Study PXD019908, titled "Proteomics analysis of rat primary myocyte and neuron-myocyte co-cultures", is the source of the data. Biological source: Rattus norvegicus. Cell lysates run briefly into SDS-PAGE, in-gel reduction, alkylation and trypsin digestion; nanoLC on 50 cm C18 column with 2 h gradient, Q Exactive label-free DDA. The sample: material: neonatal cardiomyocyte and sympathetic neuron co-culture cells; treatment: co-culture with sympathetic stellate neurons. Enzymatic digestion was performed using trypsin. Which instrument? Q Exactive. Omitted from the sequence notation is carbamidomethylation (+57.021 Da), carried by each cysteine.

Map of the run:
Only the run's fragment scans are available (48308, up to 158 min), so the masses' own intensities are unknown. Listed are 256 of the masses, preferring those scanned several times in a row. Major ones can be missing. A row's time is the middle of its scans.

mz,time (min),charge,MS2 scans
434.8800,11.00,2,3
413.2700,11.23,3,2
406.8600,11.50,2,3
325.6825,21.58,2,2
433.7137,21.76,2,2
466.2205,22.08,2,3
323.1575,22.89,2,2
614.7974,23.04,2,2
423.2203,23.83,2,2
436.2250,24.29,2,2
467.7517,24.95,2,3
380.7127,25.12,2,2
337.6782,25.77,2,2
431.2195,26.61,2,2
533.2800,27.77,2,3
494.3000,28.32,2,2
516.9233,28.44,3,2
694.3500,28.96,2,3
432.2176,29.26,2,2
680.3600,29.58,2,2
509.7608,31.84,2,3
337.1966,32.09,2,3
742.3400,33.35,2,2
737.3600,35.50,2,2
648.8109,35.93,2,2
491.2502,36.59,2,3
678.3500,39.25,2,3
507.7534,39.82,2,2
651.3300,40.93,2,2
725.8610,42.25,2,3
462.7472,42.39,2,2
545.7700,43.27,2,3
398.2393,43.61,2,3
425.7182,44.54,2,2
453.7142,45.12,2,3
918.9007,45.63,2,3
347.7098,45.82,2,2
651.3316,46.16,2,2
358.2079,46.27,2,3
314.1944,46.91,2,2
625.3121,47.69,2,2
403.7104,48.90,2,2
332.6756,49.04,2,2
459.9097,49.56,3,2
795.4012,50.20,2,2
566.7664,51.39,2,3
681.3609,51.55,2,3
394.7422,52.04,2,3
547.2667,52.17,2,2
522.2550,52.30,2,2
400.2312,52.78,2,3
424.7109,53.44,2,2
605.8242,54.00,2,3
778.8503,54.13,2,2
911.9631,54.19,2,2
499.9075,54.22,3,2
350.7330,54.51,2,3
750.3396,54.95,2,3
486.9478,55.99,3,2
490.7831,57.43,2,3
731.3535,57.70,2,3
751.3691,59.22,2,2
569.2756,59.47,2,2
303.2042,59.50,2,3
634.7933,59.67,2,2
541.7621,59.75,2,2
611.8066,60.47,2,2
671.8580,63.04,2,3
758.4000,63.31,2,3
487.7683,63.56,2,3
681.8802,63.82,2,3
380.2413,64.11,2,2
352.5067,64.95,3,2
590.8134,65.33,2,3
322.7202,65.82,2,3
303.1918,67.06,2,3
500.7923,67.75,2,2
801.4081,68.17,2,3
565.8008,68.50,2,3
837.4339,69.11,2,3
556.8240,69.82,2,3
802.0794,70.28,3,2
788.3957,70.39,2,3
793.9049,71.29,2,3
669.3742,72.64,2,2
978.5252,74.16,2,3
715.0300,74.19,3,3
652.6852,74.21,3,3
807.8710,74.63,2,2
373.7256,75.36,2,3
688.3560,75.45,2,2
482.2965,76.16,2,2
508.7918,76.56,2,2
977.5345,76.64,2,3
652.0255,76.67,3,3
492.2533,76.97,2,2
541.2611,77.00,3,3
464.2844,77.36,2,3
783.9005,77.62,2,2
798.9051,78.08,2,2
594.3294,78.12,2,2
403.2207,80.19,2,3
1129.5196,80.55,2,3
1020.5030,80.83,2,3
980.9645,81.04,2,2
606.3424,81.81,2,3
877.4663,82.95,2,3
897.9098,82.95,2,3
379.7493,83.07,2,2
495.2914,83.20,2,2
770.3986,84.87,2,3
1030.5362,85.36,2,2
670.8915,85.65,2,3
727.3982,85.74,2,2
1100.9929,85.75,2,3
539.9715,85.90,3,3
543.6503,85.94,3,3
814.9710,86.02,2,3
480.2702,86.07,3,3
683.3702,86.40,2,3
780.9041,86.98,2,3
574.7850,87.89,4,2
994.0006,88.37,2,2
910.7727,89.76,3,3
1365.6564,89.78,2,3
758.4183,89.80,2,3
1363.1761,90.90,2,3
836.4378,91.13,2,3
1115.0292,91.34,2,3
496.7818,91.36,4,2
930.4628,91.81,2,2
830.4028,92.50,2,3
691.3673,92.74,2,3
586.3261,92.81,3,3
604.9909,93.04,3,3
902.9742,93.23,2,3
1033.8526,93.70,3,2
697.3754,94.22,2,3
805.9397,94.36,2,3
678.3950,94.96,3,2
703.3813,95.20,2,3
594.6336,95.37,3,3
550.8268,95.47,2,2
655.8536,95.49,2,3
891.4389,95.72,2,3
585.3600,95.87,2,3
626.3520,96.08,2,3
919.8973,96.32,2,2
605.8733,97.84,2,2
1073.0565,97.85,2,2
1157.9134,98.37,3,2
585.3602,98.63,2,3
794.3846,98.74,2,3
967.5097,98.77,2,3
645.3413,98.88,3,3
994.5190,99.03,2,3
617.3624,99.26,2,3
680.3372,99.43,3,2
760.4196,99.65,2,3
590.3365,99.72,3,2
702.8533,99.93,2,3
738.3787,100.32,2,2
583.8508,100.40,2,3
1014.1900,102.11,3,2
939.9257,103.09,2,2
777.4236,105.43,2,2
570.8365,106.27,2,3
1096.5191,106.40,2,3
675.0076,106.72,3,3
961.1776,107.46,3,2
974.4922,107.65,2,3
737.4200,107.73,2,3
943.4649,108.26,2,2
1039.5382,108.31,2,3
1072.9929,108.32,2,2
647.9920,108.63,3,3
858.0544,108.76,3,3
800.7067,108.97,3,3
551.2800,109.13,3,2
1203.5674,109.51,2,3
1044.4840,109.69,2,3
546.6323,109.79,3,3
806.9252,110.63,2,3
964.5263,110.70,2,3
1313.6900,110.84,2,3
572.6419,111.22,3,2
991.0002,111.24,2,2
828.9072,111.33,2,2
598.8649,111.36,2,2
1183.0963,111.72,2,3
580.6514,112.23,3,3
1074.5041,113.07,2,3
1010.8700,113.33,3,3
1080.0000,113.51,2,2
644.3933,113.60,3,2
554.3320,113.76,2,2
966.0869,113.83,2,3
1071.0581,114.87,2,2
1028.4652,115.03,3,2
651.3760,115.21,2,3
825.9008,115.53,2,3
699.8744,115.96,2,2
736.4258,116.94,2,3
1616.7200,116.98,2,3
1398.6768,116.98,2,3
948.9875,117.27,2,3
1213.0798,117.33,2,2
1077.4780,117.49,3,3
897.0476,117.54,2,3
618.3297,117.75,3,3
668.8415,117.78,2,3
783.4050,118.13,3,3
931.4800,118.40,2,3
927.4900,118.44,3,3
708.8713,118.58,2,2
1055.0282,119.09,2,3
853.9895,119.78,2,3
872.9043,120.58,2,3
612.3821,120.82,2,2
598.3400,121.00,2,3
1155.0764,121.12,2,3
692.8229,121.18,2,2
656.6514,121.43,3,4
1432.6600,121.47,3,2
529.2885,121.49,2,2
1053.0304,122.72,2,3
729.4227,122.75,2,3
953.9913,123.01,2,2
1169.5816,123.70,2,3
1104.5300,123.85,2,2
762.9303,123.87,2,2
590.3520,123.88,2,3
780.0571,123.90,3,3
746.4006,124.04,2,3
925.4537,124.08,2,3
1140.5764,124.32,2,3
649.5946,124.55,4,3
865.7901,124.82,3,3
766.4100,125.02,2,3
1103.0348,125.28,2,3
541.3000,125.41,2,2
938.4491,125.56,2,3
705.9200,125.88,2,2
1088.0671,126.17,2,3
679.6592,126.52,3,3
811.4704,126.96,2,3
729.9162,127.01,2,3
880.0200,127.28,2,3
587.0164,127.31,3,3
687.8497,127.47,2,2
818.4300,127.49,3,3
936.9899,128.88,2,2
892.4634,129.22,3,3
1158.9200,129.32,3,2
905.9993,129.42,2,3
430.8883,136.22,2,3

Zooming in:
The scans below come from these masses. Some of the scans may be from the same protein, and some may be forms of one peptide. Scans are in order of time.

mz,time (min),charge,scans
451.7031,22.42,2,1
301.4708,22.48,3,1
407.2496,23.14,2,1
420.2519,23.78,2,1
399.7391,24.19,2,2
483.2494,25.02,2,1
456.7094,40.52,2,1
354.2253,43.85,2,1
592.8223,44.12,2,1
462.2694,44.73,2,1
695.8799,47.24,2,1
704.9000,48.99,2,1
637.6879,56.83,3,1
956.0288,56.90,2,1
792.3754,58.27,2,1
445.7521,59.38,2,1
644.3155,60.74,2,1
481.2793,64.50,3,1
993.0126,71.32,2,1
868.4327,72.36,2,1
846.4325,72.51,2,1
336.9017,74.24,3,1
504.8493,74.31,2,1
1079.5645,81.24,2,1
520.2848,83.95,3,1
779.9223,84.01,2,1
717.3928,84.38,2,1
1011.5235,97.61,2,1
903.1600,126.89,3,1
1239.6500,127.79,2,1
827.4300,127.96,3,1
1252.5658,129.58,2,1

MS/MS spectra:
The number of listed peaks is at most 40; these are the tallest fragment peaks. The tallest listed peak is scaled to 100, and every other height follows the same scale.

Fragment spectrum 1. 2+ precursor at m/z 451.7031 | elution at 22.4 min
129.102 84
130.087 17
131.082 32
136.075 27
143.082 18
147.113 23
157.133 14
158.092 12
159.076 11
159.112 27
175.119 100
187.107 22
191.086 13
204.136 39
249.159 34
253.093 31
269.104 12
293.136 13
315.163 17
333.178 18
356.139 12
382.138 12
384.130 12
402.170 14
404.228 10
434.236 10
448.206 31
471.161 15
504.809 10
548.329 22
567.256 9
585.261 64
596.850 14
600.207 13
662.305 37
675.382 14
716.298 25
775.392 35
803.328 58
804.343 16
Fragment assignments: y1+ +K (147.11), y2+ +G (204.14), y3+ +E (333.18), y4+ +D (448.21), y5+ +H (585.26), y5++ (293.14), y6+ +M (716.30), y7+ +S (803.33), y7++ (402.17), b2+ +VS (187.11), y1-H2O+ (129.10), y1-NH3+ (130.09), y3-H2O+ (315.16), y5-H2O+ (567.26), a2+ (159.11), internal SMH (356.14), internal HDE (382.14), internal MHD (384.13)
Possible identities:
1. VSMHDEGK (secure)
Protein: Titin (Ttn, A0A8I5ZUN3)

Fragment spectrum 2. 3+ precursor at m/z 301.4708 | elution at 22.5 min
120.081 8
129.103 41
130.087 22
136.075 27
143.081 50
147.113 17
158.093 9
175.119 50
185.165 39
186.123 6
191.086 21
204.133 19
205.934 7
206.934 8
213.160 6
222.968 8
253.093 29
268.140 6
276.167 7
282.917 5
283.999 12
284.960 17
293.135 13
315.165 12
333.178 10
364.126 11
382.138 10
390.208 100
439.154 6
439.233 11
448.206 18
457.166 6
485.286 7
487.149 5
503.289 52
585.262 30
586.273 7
The same neutral mass as scan 1, in a different charge state and at about the same time. Recurring here: scan 1's y1+, y2+, y3+, y4+, y5+ and y5++.
Fragment assignments: y1+ +K (147.11), y2+ +G (204.13), y3+ +E (333.18), y4+ +D (448.21), y5+ +H (585.26), y5++ (293.14), y1-H2O+ (129.10), y1-NH3+ (130.09), y2-H2O+ (186.12), y3-H2O+ (315.17)
Possible identities:
1. VSMHDEGK (probable)
Protein: Titin (Ttn, A0A8I5ZUN3)

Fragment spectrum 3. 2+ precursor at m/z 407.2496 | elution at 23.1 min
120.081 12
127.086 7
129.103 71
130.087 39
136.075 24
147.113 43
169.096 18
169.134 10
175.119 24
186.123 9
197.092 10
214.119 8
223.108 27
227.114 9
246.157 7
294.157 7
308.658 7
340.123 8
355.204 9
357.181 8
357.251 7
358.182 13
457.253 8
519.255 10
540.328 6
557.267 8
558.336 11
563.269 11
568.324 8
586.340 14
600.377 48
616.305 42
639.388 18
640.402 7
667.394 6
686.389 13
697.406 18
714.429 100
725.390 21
Fragment assignments: y1+ +K (147.11), y3+ +PI (357.25), y5+ +SR (600.38), y6+ +N (714.43), b2+ +VN (214.12), b4+ +SR (457.25), b6+ +PI (667.39), y1-H2O+ (129.10), y1-NH3+ (130.09), y6-NH3+ (697.41), b2-NH3+ (197.09), a2+ (186.12), internal NSR (358.18)
Possible identities:
1. VNSRPIK (probable)
Protein: Titin (Ttn, A0A8I5ZUN3)

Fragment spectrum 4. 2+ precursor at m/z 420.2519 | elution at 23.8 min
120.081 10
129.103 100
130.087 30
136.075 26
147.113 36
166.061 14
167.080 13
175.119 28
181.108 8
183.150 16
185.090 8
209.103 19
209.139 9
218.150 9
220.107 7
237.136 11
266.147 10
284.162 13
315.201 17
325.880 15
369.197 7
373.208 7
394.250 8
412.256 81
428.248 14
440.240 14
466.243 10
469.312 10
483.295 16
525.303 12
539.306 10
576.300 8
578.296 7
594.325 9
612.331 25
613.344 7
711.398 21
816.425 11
Fragment assignments: y1+ +K (147.11), y2+ +A (218.15), y3+ +P (315.20), y4+ +P (412.26), y5+ +A (483.30), y6+ +E (612.33), y7+ +V (711.40), b4+ (428.25), b5+ +P (525.30), y1-H2O+ (129.10), y1-NH3+ (130.09), y6-H2O+ (594.33), internal APP (266.15)
Possible identities:
1. KVEAPPAK (secure)
Protein: Titin (Ttn, A0A8I5ZUN3)

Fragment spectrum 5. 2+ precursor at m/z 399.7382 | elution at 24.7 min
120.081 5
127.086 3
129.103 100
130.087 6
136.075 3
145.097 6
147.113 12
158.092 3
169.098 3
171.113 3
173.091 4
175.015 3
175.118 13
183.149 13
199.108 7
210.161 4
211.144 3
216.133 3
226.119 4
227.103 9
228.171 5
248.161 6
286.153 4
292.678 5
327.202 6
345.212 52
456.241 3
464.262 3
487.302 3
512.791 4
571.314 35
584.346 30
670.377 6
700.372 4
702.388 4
Fragment assignments: y1+ +K (147.11), y2+ +T (248.16), y3+ +P (345.21), y5+ +PE (571.31), y6+ +V (670.38), b2+ +KV (228.17), y1-H2O+ (129.10), y1-NH3+ (130.09), y3-H2O+ (327.20), y4-H2O+ (456.24), b2-H2O+ (210.16), b2-NH3+ (211.14)
Possible identities:
1. KVPEPTK (secure)
Protein: Titin (Ttn, A0A8I5ZUN3)

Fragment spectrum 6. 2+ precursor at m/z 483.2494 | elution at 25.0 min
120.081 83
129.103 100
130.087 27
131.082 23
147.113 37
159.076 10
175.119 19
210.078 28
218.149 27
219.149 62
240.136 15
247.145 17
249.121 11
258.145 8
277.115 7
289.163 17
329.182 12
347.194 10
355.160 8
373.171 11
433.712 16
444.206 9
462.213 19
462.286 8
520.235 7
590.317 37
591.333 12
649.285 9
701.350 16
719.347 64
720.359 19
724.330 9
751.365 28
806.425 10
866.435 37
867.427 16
Fragment assignments: y1+ +K (147.11), y2+ +A (218.15), y3+ +E (347.19), y4+ +D (462.21), y5+ +K (590.32), y6+ +E (719.35), y7+ +F (866.44), y7++ (433.71), b2+ +VF (247.15), y1-H2O+ (129.10), y1-NH3+ (130.09), y3-H2O+ (329.18), y4-H2O+ (444.21), y6-H2O+ (701.35), a2+ (219.15), internal EK-H2O (240.14), internal EK (258.15), internal EKD-H2O (355.16), internal EKD (373.17), imm. F (120.08)
Possible identities:
1. VFEKDEAK (secure)
Protein: Titin (Ttn, A0A8I5ZUN3)

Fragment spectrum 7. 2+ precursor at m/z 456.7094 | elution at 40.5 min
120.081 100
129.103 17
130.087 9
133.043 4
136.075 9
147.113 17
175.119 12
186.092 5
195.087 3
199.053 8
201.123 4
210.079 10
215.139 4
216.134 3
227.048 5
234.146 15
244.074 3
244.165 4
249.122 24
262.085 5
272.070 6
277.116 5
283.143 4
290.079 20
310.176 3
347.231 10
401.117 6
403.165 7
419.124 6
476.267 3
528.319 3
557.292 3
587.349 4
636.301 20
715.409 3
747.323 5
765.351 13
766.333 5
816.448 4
Fragment assignments: y1+ +K (147.11), y2+ +S (234.15), y3+ +I (347.23), y4+ +E (476.27), y5+ +C (636.30), y6+ +E (765.35), b2+ +FE (277.12), y1-H2O+ (129.10), y1-NH3+ (130.09), y2-H2O+ (216.13), y6-H2O+ (747.32), a2+ (249.12), internal IS (201.12), internal EC-CO (262.09), internal EC-H2O (272.07), internal EC (290.08), internal ECE-H2O (401.12), internal CEI (403.17), internal ECE (419.12), imm. F (120.08), imm. C(cam) (133.04)
Possible identities:
1. FECEISK (secure)
Protein: Titin (Ttn, A0A8I5ZUN3)

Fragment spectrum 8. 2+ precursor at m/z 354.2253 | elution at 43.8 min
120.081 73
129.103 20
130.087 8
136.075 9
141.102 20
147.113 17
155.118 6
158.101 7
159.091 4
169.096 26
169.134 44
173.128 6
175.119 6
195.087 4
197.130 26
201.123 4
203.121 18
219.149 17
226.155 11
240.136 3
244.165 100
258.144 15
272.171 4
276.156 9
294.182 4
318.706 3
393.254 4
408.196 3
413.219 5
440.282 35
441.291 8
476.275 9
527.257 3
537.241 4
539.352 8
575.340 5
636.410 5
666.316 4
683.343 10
Fragment assignments: y1+ +K (147.11), y2+ +P (244.17), y4+ +PV (440.28), y5+ +V (539.35), y6+ +P (636.41), y6++ (318.71), b2+ +AP (169.10), y1-H2O+ (129.10), y1-NH3+ (130.09), y2-H2O+ (226.16), a2+ (141.10), internal PVP (294.18)
Possible identities:
1. APVPVPK (secure)
Protein: Titin (Ttn, A0A8I5ZUN3)

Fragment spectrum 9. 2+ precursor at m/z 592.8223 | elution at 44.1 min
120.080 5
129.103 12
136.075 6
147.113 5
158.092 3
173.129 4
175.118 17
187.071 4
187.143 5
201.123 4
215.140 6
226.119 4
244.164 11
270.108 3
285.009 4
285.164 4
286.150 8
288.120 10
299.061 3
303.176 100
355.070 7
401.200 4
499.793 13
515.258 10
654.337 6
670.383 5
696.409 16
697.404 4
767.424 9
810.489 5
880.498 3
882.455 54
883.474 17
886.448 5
Fragment assignments: y1+ +R (175.12), y2+ +Q (303.18), y4+ +PD (515.26), y8++ (499.79), b2+ +AD (187.07), b3+ +T (288.12), b4+ +L (401.20), b6+ +LR (670.38), b8+ +PD (882.46), y1-NH3+ (158.09), y2-H2O+ (285.16), y2-NH3+ (286.15), y5-NH3+ (654.34), y6-NH3+ (767.42), y7-NH3+ (880.50), b3-H2O+ (270.11), internal TL-CO (187.14), internal TL (215.14)
Possible identities:
1. ADTLLRPDQR (secure)
Protein: Titin (Ttn, A0A8I5ZUN3)

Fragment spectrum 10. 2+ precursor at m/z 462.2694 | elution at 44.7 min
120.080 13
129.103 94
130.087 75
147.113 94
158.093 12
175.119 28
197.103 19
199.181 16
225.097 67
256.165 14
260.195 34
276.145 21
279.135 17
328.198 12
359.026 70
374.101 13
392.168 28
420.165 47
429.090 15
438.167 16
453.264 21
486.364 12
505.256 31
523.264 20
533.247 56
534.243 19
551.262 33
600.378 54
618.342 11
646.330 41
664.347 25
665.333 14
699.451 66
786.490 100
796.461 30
Fragment assignments: y1+ +K (147.11), y2+ +L (260.20), y4+ +LI (486.36), b4+ (438.17), b5+ +L (551.26), b6+ +I (664.35), y1-H2O+ (129.10), y1-NH3+ (130.09), b4-H2O+ (420.17), b5-H2O+ (533.25), b6-H2O+ (646.33), a5+ (523.26), precursor-H2O++ (453.26)
Possible identities:
1. EGNHLILK (secure)
Protein: Titin (Ttn, A0A8I5ZUN3)

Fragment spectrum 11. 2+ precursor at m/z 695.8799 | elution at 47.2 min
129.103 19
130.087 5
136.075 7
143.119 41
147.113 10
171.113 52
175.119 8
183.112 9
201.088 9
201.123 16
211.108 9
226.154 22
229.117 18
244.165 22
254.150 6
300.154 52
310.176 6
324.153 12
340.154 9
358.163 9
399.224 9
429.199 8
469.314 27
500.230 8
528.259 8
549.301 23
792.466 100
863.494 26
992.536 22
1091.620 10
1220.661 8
Fragment assignments: y1+ +K (147.11), y2+ +P (244.17), y4+ +PK (469.31), y7+ +PPE (792.47), y8+ +A (863.49), y9+ +E (992.54), y10+ +V (1091.62), y11+ +E (1220.66), b2+ +AV (171.11), b3+ +E (300.15), b4+ +V (399.22), b5+ +E (528.26), y1-H2O+ (129.10), y1-NH3+ (130.09), y2-H2O+ (226.15), a2+ (143.12), internal EA (201.09), internal VE-CO (201.12), internal VE-H2O (211.11), internal VE (229.12), internal PPE (324.15), internal EVE (358.16), internal EVEA (429.20), internal PPEPK (549.30)
Possible identities:
1. AVEVEAPPEPKPK (secure)
Protein: Titin (Ttn, A0A8I5ZUN3)

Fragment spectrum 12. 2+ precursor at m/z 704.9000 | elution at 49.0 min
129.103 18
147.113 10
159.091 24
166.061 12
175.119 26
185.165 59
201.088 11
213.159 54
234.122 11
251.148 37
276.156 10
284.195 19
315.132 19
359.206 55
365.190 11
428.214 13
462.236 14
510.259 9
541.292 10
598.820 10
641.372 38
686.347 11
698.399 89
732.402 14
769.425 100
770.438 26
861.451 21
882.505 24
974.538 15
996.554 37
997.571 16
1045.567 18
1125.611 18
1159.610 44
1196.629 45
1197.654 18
Fragment assignments: y1+ +R (175.12), y3+ +PS (359.21), y6+ +PGK (641.37), y7+ +G (698.40), y8+ +A (769.43), y9+ +L (882.51), y10+ +N (996.55), y11+ +E (1125.61), y12+ +A (1196.63), y12++ (598.82), b2+ +VL (213.16), b3+ +A (284.20), b5-NH3+ (510.26), a2+ (185.17), internal AE (201.09), internal AEN (315.13), internal LAEN (428.21)
Possible identities:
1. VLAENLAGPGKPSR (secure)
Protein: Titin (Ttn, A0A8I5ZUN3)

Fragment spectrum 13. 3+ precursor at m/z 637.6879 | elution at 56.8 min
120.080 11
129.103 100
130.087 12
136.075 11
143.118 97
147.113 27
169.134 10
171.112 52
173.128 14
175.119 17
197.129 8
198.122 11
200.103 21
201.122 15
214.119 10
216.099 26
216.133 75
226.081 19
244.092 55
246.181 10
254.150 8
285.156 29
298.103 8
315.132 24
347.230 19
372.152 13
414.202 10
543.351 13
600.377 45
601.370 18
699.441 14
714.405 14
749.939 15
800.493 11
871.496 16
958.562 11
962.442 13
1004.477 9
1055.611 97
Fragment assignments: y1+ +K (147.11), y2+ +V (246.18), y3+ +T (347.23), y5+ +PV (543.35), y6+ +G (600.38), y7+ +V (699.44), y8+ +T (800.49), y10+ +SA (958.56), y11+ +P (1055.61), b2+ +AV (171.11), b3+ +N (285.16), b4+ +E (414.20), y1-H2O+ (129.10), y1-NH3+ (130.09), a2+ (143.12), internal PV-CO (169.13), internal TV-CO (173.13), internal PV (197.13), internal SK-H2O (198.12), internal TV (201.12), internal VN (214.12), internal NE-CO (216.10), internal SK (216.13), internal NE-H2O (226.08), internal NE (244.09), internal VGP (254.15), internal NEA (315.13), internal NEAG (372.15)
Possible identities:
1. AVNEAGVSKPSATVGPVTVK (secure)
Protein: Titin (Ttn, A0A8I5ZUN3)

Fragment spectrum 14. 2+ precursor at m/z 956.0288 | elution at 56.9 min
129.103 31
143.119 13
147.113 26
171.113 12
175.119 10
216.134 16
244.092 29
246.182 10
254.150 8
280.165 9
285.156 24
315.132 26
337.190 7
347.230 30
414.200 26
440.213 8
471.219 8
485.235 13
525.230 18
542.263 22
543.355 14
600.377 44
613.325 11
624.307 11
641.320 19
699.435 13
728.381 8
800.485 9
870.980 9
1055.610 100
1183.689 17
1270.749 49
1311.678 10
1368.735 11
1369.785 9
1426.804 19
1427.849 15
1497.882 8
The same neutral mass as scan 13, at another charge and at about the same time. Recurring here: that scan's y1+, y2+, y3+, y5+, y6+, y7+, y8+ and y11+.
Fragment assignments: y1+ +K (147.11), y2+ +V (246.18), y3+ +T (347.23), y5+ +PV (543.36), y6+ +G (600.38), y7+ +V (699.44), y8+ +T (800.49), y11+ +PSA (1055.61), y12+ +K (1183.69), y13+ +S (1270.75), y14+ +V (1369.79), y15+ +G (1426.80), y16+ +A (1497.88), y18++ +NE (870.98), b2+ +AV (171.11), b3+ +N (285.16), b4+ +E (414.20), b5+ +A (485.24), b6+ +G (542.26), b7+ +V (641.32), b14+ (1311.68), b15+ +G (1368.74), y1-H2O+ (129.10), b6-NH3+ (525.23), b7-NH3+ (624.31), a2+ (143.12), internal SK (216.13), internal NE (244.09), internal VGP (254.15), internal NEA (315.13)
Possible identities:
1. AVNEAGVSKPSATVGPVTVK (secure)
Protein: Titin (Ttn, A0A8I5ZUN3)

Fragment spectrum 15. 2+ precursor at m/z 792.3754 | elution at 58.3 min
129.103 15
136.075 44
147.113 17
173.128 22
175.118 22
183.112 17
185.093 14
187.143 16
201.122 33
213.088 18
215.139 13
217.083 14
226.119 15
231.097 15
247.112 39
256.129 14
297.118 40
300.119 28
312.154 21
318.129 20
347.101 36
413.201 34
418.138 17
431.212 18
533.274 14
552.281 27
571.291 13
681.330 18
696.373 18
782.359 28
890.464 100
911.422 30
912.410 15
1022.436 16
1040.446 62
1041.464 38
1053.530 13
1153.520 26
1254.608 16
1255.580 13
Fragment assignments: y1+ +K (147.11), y5+ (552.28), y6+ +E (681.33), y7+ +T (782.36), y8+ +E (911.42), y9+ +E (1040.45), y10+ +I (1153.52), y11+ +T (1254.61), b2+ +LS (201.12), b4+ +ET (431.21), y1-H2O+ (129.10), y9-H2O+ (1022.44), b2-H2O+ (183.11), b3-H2O+ (312.15), b4-H2O+ (413.20), a2+ (173.13), internal SET-H2O (300.12), internal SET (318.13)
Possible identities:
1. LSETIEETEGNSFK (secure)
Protein: Titin (Ttn, A0A8I5ZUN3)

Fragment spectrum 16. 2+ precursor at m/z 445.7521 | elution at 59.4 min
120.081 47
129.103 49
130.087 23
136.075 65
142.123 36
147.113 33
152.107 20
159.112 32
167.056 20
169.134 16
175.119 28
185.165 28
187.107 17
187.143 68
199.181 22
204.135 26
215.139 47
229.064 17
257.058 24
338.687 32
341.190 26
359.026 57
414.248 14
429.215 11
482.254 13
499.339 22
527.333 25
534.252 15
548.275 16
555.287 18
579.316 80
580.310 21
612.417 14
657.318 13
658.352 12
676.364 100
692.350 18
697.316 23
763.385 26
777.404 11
Fragment assignments: y1+ +K (147.11), y4+ +SFT (482.25), y5+ +P (579.32), y6+ +P (676.36), y6++ (338.69), y7+ +T (777.40), b2+ +LT (215.14), y1-H2O+ (129.10), y1-NH3+ (130.09), y6-H2O+ (658.35), a2+ (187.14), internal PPSF (429.22), imm. F (120.08)
Possible identities:
1. LTPPSFTK (secure)
Protein: Titin (Ttn, A0A8I5ZUN3)

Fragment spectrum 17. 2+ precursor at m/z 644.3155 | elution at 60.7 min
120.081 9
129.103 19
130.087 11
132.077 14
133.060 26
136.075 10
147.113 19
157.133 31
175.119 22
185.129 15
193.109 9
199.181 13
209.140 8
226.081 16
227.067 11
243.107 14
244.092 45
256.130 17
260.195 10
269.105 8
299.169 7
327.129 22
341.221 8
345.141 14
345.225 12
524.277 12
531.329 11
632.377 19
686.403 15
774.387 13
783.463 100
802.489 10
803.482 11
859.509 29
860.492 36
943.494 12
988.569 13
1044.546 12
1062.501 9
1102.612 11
Fragment assignments: y1+ +K (147.11), y2+ +L (260.20), y6+ (686.40), y7+ +P (783.46), y8+ +C (943.49), y9+ +T (1044.55), b2+ +DQ (244.09), b3+ +T (345.14), y1-H2O+ (129.10), y1-NH3+ (130.09), b2-H2O+ (226.08), b2-NH3+ (227.07), b3-H2O+ (327.13)
Possible identities:
1. DQTCPPSIELK (secure)
Protein: Titin (Ttn, A0A8I5ZUN3)

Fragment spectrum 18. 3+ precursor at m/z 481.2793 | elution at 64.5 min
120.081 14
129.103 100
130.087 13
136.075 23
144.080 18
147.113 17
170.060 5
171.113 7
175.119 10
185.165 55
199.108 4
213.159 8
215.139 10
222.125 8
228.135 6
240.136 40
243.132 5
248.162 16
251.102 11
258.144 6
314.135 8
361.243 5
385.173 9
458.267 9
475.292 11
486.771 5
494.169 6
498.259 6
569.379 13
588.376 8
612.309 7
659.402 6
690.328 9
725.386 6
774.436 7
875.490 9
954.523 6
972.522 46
Fragment assignments: y1+ +K (147.11), y2+ +T (248.16), y3+ +I (361.24), y4+ +N (475.29), y5+ +L (588.38), y6+ +A (659.40), y7+ +D (774.44), y8+ +T (875.49), y9+ +P (972.52), y9++ (486.77), b2+ +VI (213.16), y1-H2O+ (129.10), y1-NH3+ (130.09), y4-NH3+ (458.27), y9-H2O+ (954.52), a2+ (185.17), internal PT-CO (171.11), internal PT (199.11), internal IT (215.14), internal LN (228.14), internal EK-H2O (240.14), internal IE (243.13), internal EK (258.14), internal PTD (314.14), internal PTDA (385.17), internal PTDAL (498.26)
Possible identities:
1. VIEKPTDALNITK (secure)
Protein: Titin (Ttn, A0A8I5ZUN3)

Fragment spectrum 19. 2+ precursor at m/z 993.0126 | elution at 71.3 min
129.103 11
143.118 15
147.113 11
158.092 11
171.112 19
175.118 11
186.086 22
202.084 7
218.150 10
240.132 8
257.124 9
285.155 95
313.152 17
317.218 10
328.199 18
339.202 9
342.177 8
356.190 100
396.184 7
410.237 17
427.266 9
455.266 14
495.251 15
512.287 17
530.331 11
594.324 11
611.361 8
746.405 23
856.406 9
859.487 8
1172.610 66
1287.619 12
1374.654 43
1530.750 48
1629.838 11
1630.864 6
Fragment assignments: y1+ +K (147.11), y2+ +A (218.15), y3+ +V (317.22), y5+ +NV (530.33), y7+ +SE (746.41), y8+ +I (859.49), y11+ +PSE (1172.61), y12+ +D (1287.62), y13+ +S (1374.65), y15+ +GV (1530.75), y16+ +V (1629.84), b2+ +AV (171.11), b3+ +N (285.16), b4+ +A (356.19), b5+ +V (455.27), b6+ +G (512.29), b7+ +V (611.36), y1-H2O+ (129.10), b6-NH3+ (495.25), b7-NH3+ (594.32), a2+ (143.12), a4+ (328.20), a5+ (427.27), internal NA-CO (158.09), internal NA (186.09), internal NAVG (342.18)
Possible identities:
1. AVNAVGVSDPSEISENVVAK (secure)
Protein: Titin (Ttn, A0A8I5ZUN3)

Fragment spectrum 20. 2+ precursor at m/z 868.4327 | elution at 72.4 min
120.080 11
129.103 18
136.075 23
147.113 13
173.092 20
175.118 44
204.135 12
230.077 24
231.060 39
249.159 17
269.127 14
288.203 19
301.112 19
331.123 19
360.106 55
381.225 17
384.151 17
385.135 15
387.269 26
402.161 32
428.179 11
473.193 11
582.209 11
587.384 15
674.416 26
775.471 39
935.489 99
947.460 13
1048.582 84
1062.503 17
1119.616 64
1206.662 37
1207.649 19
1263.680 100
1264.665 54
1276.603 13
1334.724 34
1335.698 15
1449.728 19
Fragment assignments: y1+ +R (175.12), y2+ +I (288.20), y3+ +V (387.27), y5+ +SI (587.38), y6+ +S (674.42), y7+ +T (775.47), y8+ +C (935.49), y9+ +L (1048.58), y10+ +A (1119.62), y11+ +S (1206.66), y12+ +G (1263.68), y13+ +A (1334.72), y14+ +D (1449.73), b2+ +AT (173.09), b4+ +ND (402.16), b5+ +A (473.19), b3-H2O+ (269.13), b4-H2O+ (384.15), b4-NH3+ (385.14), internal ND (230.08), internal NDA (301.11), internal TND (331.12)
Possible identities:
1. ATNDAGSALCTSSIVIR (secure)
Protein: Titin (Ttn, A0A8I5ZUN3)

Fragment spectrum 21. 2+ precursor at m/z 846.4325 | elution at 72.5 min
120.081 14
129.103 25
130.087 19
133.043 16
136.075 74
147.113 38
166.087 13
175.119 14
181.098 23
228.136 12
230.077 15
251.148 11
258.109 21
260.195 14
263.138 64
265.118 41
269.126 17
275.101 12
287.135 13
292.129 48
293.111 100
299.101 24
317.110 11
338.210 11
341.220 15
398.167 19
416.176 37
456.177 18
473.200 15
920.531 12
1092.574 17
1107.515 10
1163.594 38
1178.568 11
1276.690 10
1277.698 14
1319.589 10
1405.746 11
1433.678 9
Fragment assignments: y1+ +K (147.11), y2+ +I (260.20), y7+ (920.53), y9+ +GD (1092.57), y10+ +A (1163.59), y11+ +I (1276.69), y12+ +E (1405.75), b3+ +GTQ (287.14), b4+ +E (416.18), b12+ (1319.59), y1-H2O+ (129.10), y1-NH3+ (130.09), b3-H2O+ (269.13), b4-H2O+ (398.17), imm. F (120.08), y11+ isotope (1277.70)
Possible identities:
1. GTQEIAGDDRFELIK (secure)
Protein: Titin (Ttn, A0A8I5ZUN3)

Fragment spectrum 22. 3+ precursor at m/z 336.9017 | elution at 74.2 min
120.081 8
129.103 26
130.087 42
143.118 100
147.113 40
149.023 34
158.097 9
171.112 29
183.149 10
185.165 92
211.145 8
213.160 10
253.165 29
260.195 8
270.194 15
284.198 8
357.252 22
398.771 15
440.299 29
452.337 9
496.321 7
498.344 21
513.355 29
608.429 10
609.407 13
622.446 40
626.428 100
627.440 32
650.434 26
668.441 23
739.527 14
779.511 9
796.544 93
Fragment assignments: y1+ +K (147.11), y2+ +L (260.20), y3+ +P (357.25), y4+ +R (513.36), y5+ +L (626.43), y6+ +L (739.53), y7+ +G (796.54), y7++ (398.77), b2+ +VI (213.16), y1-H2O+ (129.10), y1-NH3+ (130.09), y4-NH3+ (496.32), y5-NH3+ (609.41), y7-NH3+ (779.51), a2+ (185.17), internal IG-CO (143.12), internal IG (171.11), internal PL-CO (183.15), internal PL (211.15), internal LR (270.19), internal IGL (284.20), internal GLLR (440.30)
Possible identities:
1. VIGLLRPLK (secure)
Protein: Titin (Ttn, A0A8I5ZUN3)

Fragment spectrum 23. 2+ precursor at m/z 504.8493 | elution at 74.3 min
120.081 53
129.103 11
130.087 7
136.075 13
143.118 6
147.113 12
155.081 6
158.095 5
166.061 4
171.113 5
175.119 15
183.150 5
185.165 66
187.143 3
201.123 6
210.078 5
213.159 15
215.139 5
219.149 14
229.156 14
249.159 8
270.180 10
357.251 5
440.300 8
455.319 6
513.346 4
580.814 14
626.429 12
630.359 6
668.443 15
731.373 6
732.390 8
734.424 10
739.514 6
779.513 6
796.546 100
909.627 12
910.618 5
Same neutral mass as scan 22, in a different charge state and at about the same time. Shared peaks include scan 22's b2+, y1+, y3+, y4+, y5+, y6+ and y7+.
Fragment assignments: y1+ +K (147.11), y3+ +PL (357.25), y4+ +R (513.35), y5+ +L (626.43), y6+ +L (739.51), y7+ +G (796.55), y8+ +I (909.63), y8++ (455.32), b2+ +VI (213.16), b3+ +G (270.18), y1-H2O+ (129.10), y1-NH3+ (130.09), y7-NH3+ (779.51), a2+ (185.17), internal IG-CO (143.12), internal IG (171.11), internal GLLR (440.30)
Possible identities:
1. VIGLLRPLK (secure)
Protein: Titin (Ttn, A0A8I5ZUN3)

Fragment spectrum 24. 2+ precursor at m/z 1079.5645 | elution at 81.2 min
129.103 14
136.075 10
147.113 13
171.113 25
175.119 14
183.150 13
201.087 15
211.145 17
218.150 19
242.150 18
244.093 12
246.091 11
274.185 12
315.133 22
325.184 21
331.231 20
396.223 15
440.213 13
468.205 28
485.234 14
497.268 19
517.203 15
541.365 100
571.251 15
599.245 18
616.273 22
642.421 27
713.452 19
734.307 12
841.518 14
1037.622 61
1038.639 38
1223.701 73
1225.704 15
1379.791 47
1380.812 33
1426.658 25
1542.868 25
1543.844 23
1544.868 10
Fragment assignments: y1+ +K (147.11), y2+ +A (218.15), y3+ +I (331.23), y5+ +PI (541.37), y6+ +T (642.42), y7+ +A (713.45), y8+ +Q (841.52), y10+ +PV (1037.62), y12+ +GE (1223.70), y14+ +GV (1379.79), y15+ +Y (1542.87), b2+ +VA (171.11), b3+ +A (242.15), b5+ +EN (485.23), b6+ +M (616.27), y1-H2O+ (129.10), b5-NH3+ (468.21), b6-NH3+ (599.25), internal PI-CO (183.15), internal AE (201.09), internal PI (211.15), internal EN (244.09), internal NM (246.09), internal PVQ (325.18), internal PVQA (396.22), internal PVQAT (497.27), imm. Y (136.08)
Possible identities:
1. VAAENMYGVGEPVQATPIIAK (secure)
Protein: Titin (Ttn, A0A8I5ZUN3)

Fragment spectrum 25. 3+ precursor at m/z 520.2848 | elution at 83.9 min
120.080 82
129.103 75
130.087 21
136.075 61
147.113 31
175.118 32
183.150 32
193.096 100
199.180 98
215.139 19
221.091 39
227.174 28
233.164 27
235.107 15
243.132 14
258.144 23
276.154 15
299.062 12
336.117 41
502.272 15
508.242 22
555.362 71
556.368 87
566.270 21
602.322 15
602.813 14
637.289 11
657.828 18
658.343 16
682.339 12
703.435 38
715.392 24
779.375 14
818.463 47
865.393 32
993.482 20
Fragment assignments: y1+ +K (147.11), y2+ +E (276.15), y4+ +TM (508.24), y5+ +E (637.29), y7+ +DI (865.39), y8+ +K (993.48), y10++ +PL (602.32), b2+ +II (227.17), y1-H2O+ (129.10), y1-NH3+ (130.09), y2-H2O+ (258.14), y11-H2O++ (657.83), a2+ (199.18)
Possible identities:
1. IIEPLKDIETMEK (secure)
Protein: Titin (Ttn, A0A8I5ZUN3)

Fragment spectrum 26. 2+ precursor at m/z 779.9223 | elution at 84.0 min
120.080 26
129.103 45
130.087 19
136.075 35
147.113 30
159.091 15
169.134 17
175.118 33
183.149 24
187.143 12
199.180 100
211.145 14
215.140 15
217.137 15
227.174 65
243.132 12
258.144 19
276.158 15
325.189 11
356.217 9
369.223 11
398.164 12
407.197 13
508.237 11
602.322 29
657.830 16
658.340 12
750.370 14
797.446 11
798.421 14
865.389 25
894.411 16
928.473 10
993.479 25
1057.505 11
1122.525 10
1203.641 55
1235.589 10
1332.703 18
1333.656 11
Same neutral mass as scan 25, at another charge and at about the same time. Shared peaks include that scan's b2+, y1+, y2+, y4+, y7+, y8+ and y10++.
Fragment assignments: y1+ +K (147.11), y2+ +E (276.16), y3+ +M (407.20), y4+ +T (508.24), y6+ +IE (750.37), y7+ +D (865.39), y8+ +K (993.48), y10+ +PL (1203.64), y10++ (602.32), b2+ +II (227.17), b3+ +E (356.22), y1-H2O+ (129.10), y1-NH3+ (130.09), y2-H2O+ (258.14), y11-H2O++ (657.83), a2+ (199.18), internal PL-CO (183.15), internal PL (211.15), internal IE-CO (215.14), internal IE (243.13)
Possible identities:
1. IIEPLKDIETMEK (secure)
Protein: Titin (Ttn, A0A8I5ZUN3)

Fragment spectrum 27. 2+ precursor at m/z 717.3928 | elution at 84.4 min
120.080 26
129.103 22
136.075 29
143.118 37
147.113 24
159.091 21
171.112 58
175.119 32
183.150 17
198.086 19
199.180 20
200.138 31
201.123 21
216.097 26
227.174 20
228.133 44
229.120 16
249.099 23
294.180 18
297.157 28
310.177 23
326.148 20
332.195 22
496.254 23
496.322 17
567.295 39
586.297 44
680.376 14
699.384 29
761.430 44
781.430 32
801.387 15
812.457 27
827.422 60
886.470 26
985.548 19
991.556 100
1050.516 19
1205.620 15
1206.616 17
Fragment assignments: y1+ +K (147.11), y2+ +Y (310.18), y3+ +W (496.25), y4+ +A (567.30), y5+ +I (680.38), y6+ +T (781.43), y8+ +PI (991.56), b2+ +VA (171.11), b3+ +G (228.13), y1-H2O+ (129.10), b4-H2O+ (297.16), a2+ (143.12), a3+ (200.14), internal SQ-H2O (198.09), internal SQ (216.10), imm. Y (136.08), imm. W (159.09)
Possible identities:
1. VAGSQPITIAWYK (secure)
Protein: Titin (Ttn, A0A8I5ZUN3)

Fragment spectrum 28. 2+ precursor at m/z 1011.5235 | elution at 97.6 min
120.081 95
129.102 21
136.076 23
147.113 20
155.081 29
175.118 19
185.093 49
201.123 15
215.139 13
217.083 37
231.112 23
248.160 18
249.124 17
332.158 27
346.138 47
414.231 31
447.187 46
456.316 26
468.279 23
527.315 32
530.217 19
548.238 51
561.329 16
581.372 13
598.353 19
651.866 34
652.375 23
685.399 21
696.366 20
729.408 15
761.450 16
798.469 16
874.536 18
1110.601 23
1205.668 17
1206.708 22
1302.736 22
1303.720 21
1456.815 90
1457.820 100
Fragment assignments: y1+ +K (147.11), y2+ +T (248.16), y5+ +VDV (561.33), y7+ +TV (761.45), y8+ +L (874.54), y11+ +PYA (1205.67), y12+ +P (1302.74), y12++ (651.87), y14+ +PG (1456.82), b2+ +DT (217.08), y1-H2O+ (129.10), b3-H2O+ (346.14), b4-H2O+ (447.19), b5-H2O+ (548.24), internal PG (155.08), internal TV (201.12), internal LT (215.14), internal TF-H2O (231.11), internal TF (249.12), imm. F (120.08), imm. Y (136.08), y14+ isotope (1457.82)
Possible identities:
1. DTFTTPGPPYALTVVDVTK (secure)
Protein: Titin (Ttn, A0A8I5ZUN3)

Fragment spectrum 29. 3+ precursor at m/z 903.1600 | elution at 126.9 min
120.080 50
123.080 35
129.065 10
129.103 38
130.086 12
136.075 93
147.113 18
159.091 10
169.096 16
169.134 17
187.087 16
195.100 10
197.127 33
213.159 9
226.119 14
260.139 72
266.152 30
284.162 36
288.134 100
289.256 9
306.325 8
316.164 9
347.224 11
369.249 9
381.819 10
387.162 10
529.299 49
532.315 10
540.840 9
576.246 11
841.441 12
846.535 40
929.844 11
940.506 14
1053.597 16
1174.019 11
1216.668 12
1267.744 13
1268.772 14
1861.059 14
Fragment assignments: y1+ +K (147.11), y3+ +TV (347.22), y8+ (846.54), b8+ (841.44), b9+ +V (940.51), b10+ +L (1053.60), b11+ +Y (1216.67), y1-H2O+ (129.10), y1-NH3+ (130.09), b5-NH3++ (284.16), imm. Y (136.08)
Possible identities:
1. VKLDQAGEVLYQACNAVTTAILTVK via the M+2 peak (probable)
Protein: Titin (Ttn, A0A8I5ZUN3)

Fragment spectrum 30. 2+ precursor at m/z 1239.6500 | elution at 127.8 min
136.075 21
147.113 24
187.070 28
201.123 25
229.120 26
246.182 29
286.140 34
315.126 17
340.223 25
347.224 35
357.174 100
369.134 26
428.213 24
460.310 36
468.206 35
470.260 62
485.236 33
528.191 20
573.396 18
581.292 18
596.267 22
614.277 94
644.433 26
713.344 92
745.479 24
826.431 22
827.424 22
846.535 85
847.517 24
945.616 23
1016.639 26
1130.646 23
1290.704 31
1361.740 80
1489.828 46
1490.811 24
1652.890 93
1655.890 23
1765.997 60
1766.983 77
Fragment assignments: y1+ +K (147.11), y2+ +V (246.18), y3+ +T (347.22), y4+ +L (460.31), y5+ +I (573.40), y6+ +A (644.43), y7+ +T (745.48), y8+ +T (846.54), y9+ +V (945.62), y10+ +A (1016.64), y12+ +CN (1290.70), y13+ +A (1361.74), y14+ +Q (1489.83), y15+ +Y (1652.89), b2+ +LD (229.12), b3+ +Q (357.17), b4+ +A (428.21), b5+ +G (485.24), b6+ +E (614.28), b7+ +V (713.34), b8+ +L (826.43), b5-NH3+ (468.21), b6-H2O+ (596.27), a2+ (201.12), internal GE (187.07), internal GEV (286.14), imm. Y (136.08)
Possible identities:
1. LDQAGEVLYQACNAVTTAILTVK (secure)
Protein: Titin (Ttn, A0A8I5ZUN3)

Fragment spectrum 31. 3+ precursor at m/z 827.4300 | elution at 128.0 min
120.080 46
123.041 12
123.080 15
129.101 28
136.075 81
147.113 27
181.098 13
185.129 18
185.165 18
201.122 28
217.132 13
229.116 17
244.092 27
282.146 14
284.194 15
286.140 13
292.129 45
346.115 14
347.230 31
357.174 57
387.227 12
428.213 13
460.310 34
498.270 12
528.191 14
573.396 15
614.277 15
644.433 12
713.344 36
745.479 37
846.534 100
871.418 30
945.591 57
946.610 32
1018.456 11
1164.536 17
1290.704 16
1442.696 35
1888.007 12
Fragment assignments: y1+ +K (147.11), y3+ +TV (347.23), y4+ +L (460.31), y5+ +I (573.40), y6+ +A (644.43), y7+ +T (745.48), y8+ +T (846.53), y9+ +V (945.59), y12+ +CNA (1290.70), b2+ +LD (229.12), b3+ +Q (357.17), b4+ +A (428.21), b6+ +GE (614.28), b7+ +V (713.34), y1-H2O+ (129.10), a2+ (201.12), internal AI (185.13), internal DQ (244.09), internal GEV (286.14), internal ACN (346.12), imm. Y (136.08)
Possible identities:
1. LDQAGEVLYQ[Deamidated]ACNAVTTAILTVK via the M+1 peak (uncertain)
2. LDQAGEVLYQACNAVTTAILTVK via the M+2 peak (uncertain)
3. LDQAGEVLYQACN[Deamidated]AVTTAILTVK via the M+1 peak (outside chance)
The 1 Da shift has two readings: isotope or deamidation.
Protein: Titin (Ttn, A0A8I5ZUN3)

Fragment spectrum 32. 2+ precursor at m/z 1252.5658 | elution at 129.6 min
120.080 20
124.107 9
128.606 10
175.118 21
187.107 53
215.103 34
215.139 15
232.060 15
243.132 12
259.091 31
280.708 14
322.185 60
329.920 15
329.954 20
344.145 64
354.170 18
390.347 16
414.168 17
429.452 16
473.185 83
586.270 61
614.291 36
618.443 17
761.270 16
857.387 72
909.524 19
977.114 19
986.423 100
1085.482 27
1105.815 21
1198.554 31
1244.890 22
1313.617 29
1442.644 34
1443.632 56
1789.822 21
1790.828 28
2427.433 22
Fragment assignments: y1+ +R (175.12), y2+ +F (322.19), y4+ +YE (614.29), y7+ +GGE (857.39), y8+ +E (986.42), y9+ +V (1085.48), y10+ +L (1198.55), y11+ +D (1313.62), y12+ +E (1442.64), y15+ +FTV (1789.82), b2+ +DV (215.10), b3+ +E (344.15), b4+ +E (473.19), b5+ +L (586.27), a2+ (187.11), internal EL-CO (215.14), internal EL (243.13), internal EE (259.09), imm. F (120.08), y15+ isotope (1790.83)
Possible identities:
1. DVEELEFTVEDLVEGGEYEFR (secure)
Protein: Titin (Ttn, A0A8I5ZUN3)

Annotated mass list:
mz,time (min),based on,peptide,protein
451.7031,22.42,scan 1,VSMHDEGK,Ttn
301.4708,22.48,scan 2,VSMHDEGK,Ttn
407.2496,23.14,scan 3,VNSRPIK,Ttn
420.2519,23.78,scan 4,KVEAPPAK,Ttn
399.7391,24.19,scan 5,KVPEPTK,Ttn
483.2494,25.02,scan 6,VFEKDEAK,Ttn
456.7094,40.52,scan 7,FECEISK,Ttn
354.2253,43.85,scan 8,APVPVPK,Ttn
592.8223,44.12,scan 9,ADTLLRPDQR,Ttn
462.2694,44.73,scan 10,EGNHLILK,Ttn
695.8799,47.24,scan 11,AVEVEAPPEPKPK,Ttn
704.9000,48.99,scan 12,VLAENLAGPGKPSR,Ttn
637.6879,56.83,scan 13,AVNEAGVSKPSATVGPVTVK,Ttn
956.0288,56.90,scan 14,AVNEAGVSKPSATVGPVTVK,Ttn
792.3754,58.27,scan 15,LSETIEETEGNSFK,Ttn
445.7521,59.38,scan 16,LTPPSFTK,Ttn
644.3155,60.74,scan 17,DQTCPPSIELK,Ttn
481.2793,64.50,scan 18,VIEKPTDALNITK,Ttn
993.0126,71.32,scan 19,AVNAVGVSDPSEISENVVAK,Ttn
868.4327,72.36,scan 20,ATNDAGSALCTSSIVIR,Ttn
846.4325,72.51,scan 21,GTQEIAGDDRFELIK,Ttn
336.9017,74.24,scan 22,VIGLLRPLK,Ttn
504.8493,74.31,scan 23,VIGLLRPLK,Ttn
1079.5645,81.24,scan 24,VAAENMYGVGEPVQATPIIAK,Ttn
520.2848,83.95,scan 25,IIEPLKDIETMEK,Ttn
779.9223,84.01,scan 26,IIEPLKDIETMEK,Ttn
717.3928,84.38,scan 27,VAGSQPITIAWYK,Ttn
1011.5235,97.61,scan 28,DTFTTPGPPYALTVVDVTK,Ttn
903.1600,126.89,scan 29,VKLDQAGEVLYQACNAVTTAILTVK via the M+2 peak,Ttn
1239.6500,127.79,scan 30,LDQAGEVLYQACNAVTTAILTVK,Ttn
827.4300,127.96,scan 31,LDQAGEVLYQ[Deamidated]ACNAVTTAILTVK via the M+1 peak (uncertain),Ttn
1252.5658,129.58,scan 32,DVEELEFTVEDLVEGGEYEFR,Ttn

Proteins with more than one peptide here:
- Scans 1, 2, 3, 4, 5, 6, 7, 8, 9, 10, 11, 12, 13, 14, 15, 16, 17, 18, 19, 20, 21, 22, 23, 24, 25, 26, 27, 28, 29, 30, 31 and 32: 27 peptides of Titin (Ttn, A0A8I5ZUN3). These scans cover residues 7757-7764, 7766-7779, 7784-7796, 7835-7851, 9499-9505, 9534-9541, 11311-11323, 11326-11332, 11683-11690, 11783-11807, 12176-12183, 12200-12214, 12299-12306, 12520-12528, 12718-12724, 13061-13073, 14052-14061, 14182-14202, 14282-14295, 14504-14522, 14659-14665, 14687-14706, 15763-15775, 16395-16415 and 16418-16448 of its 33800 residues.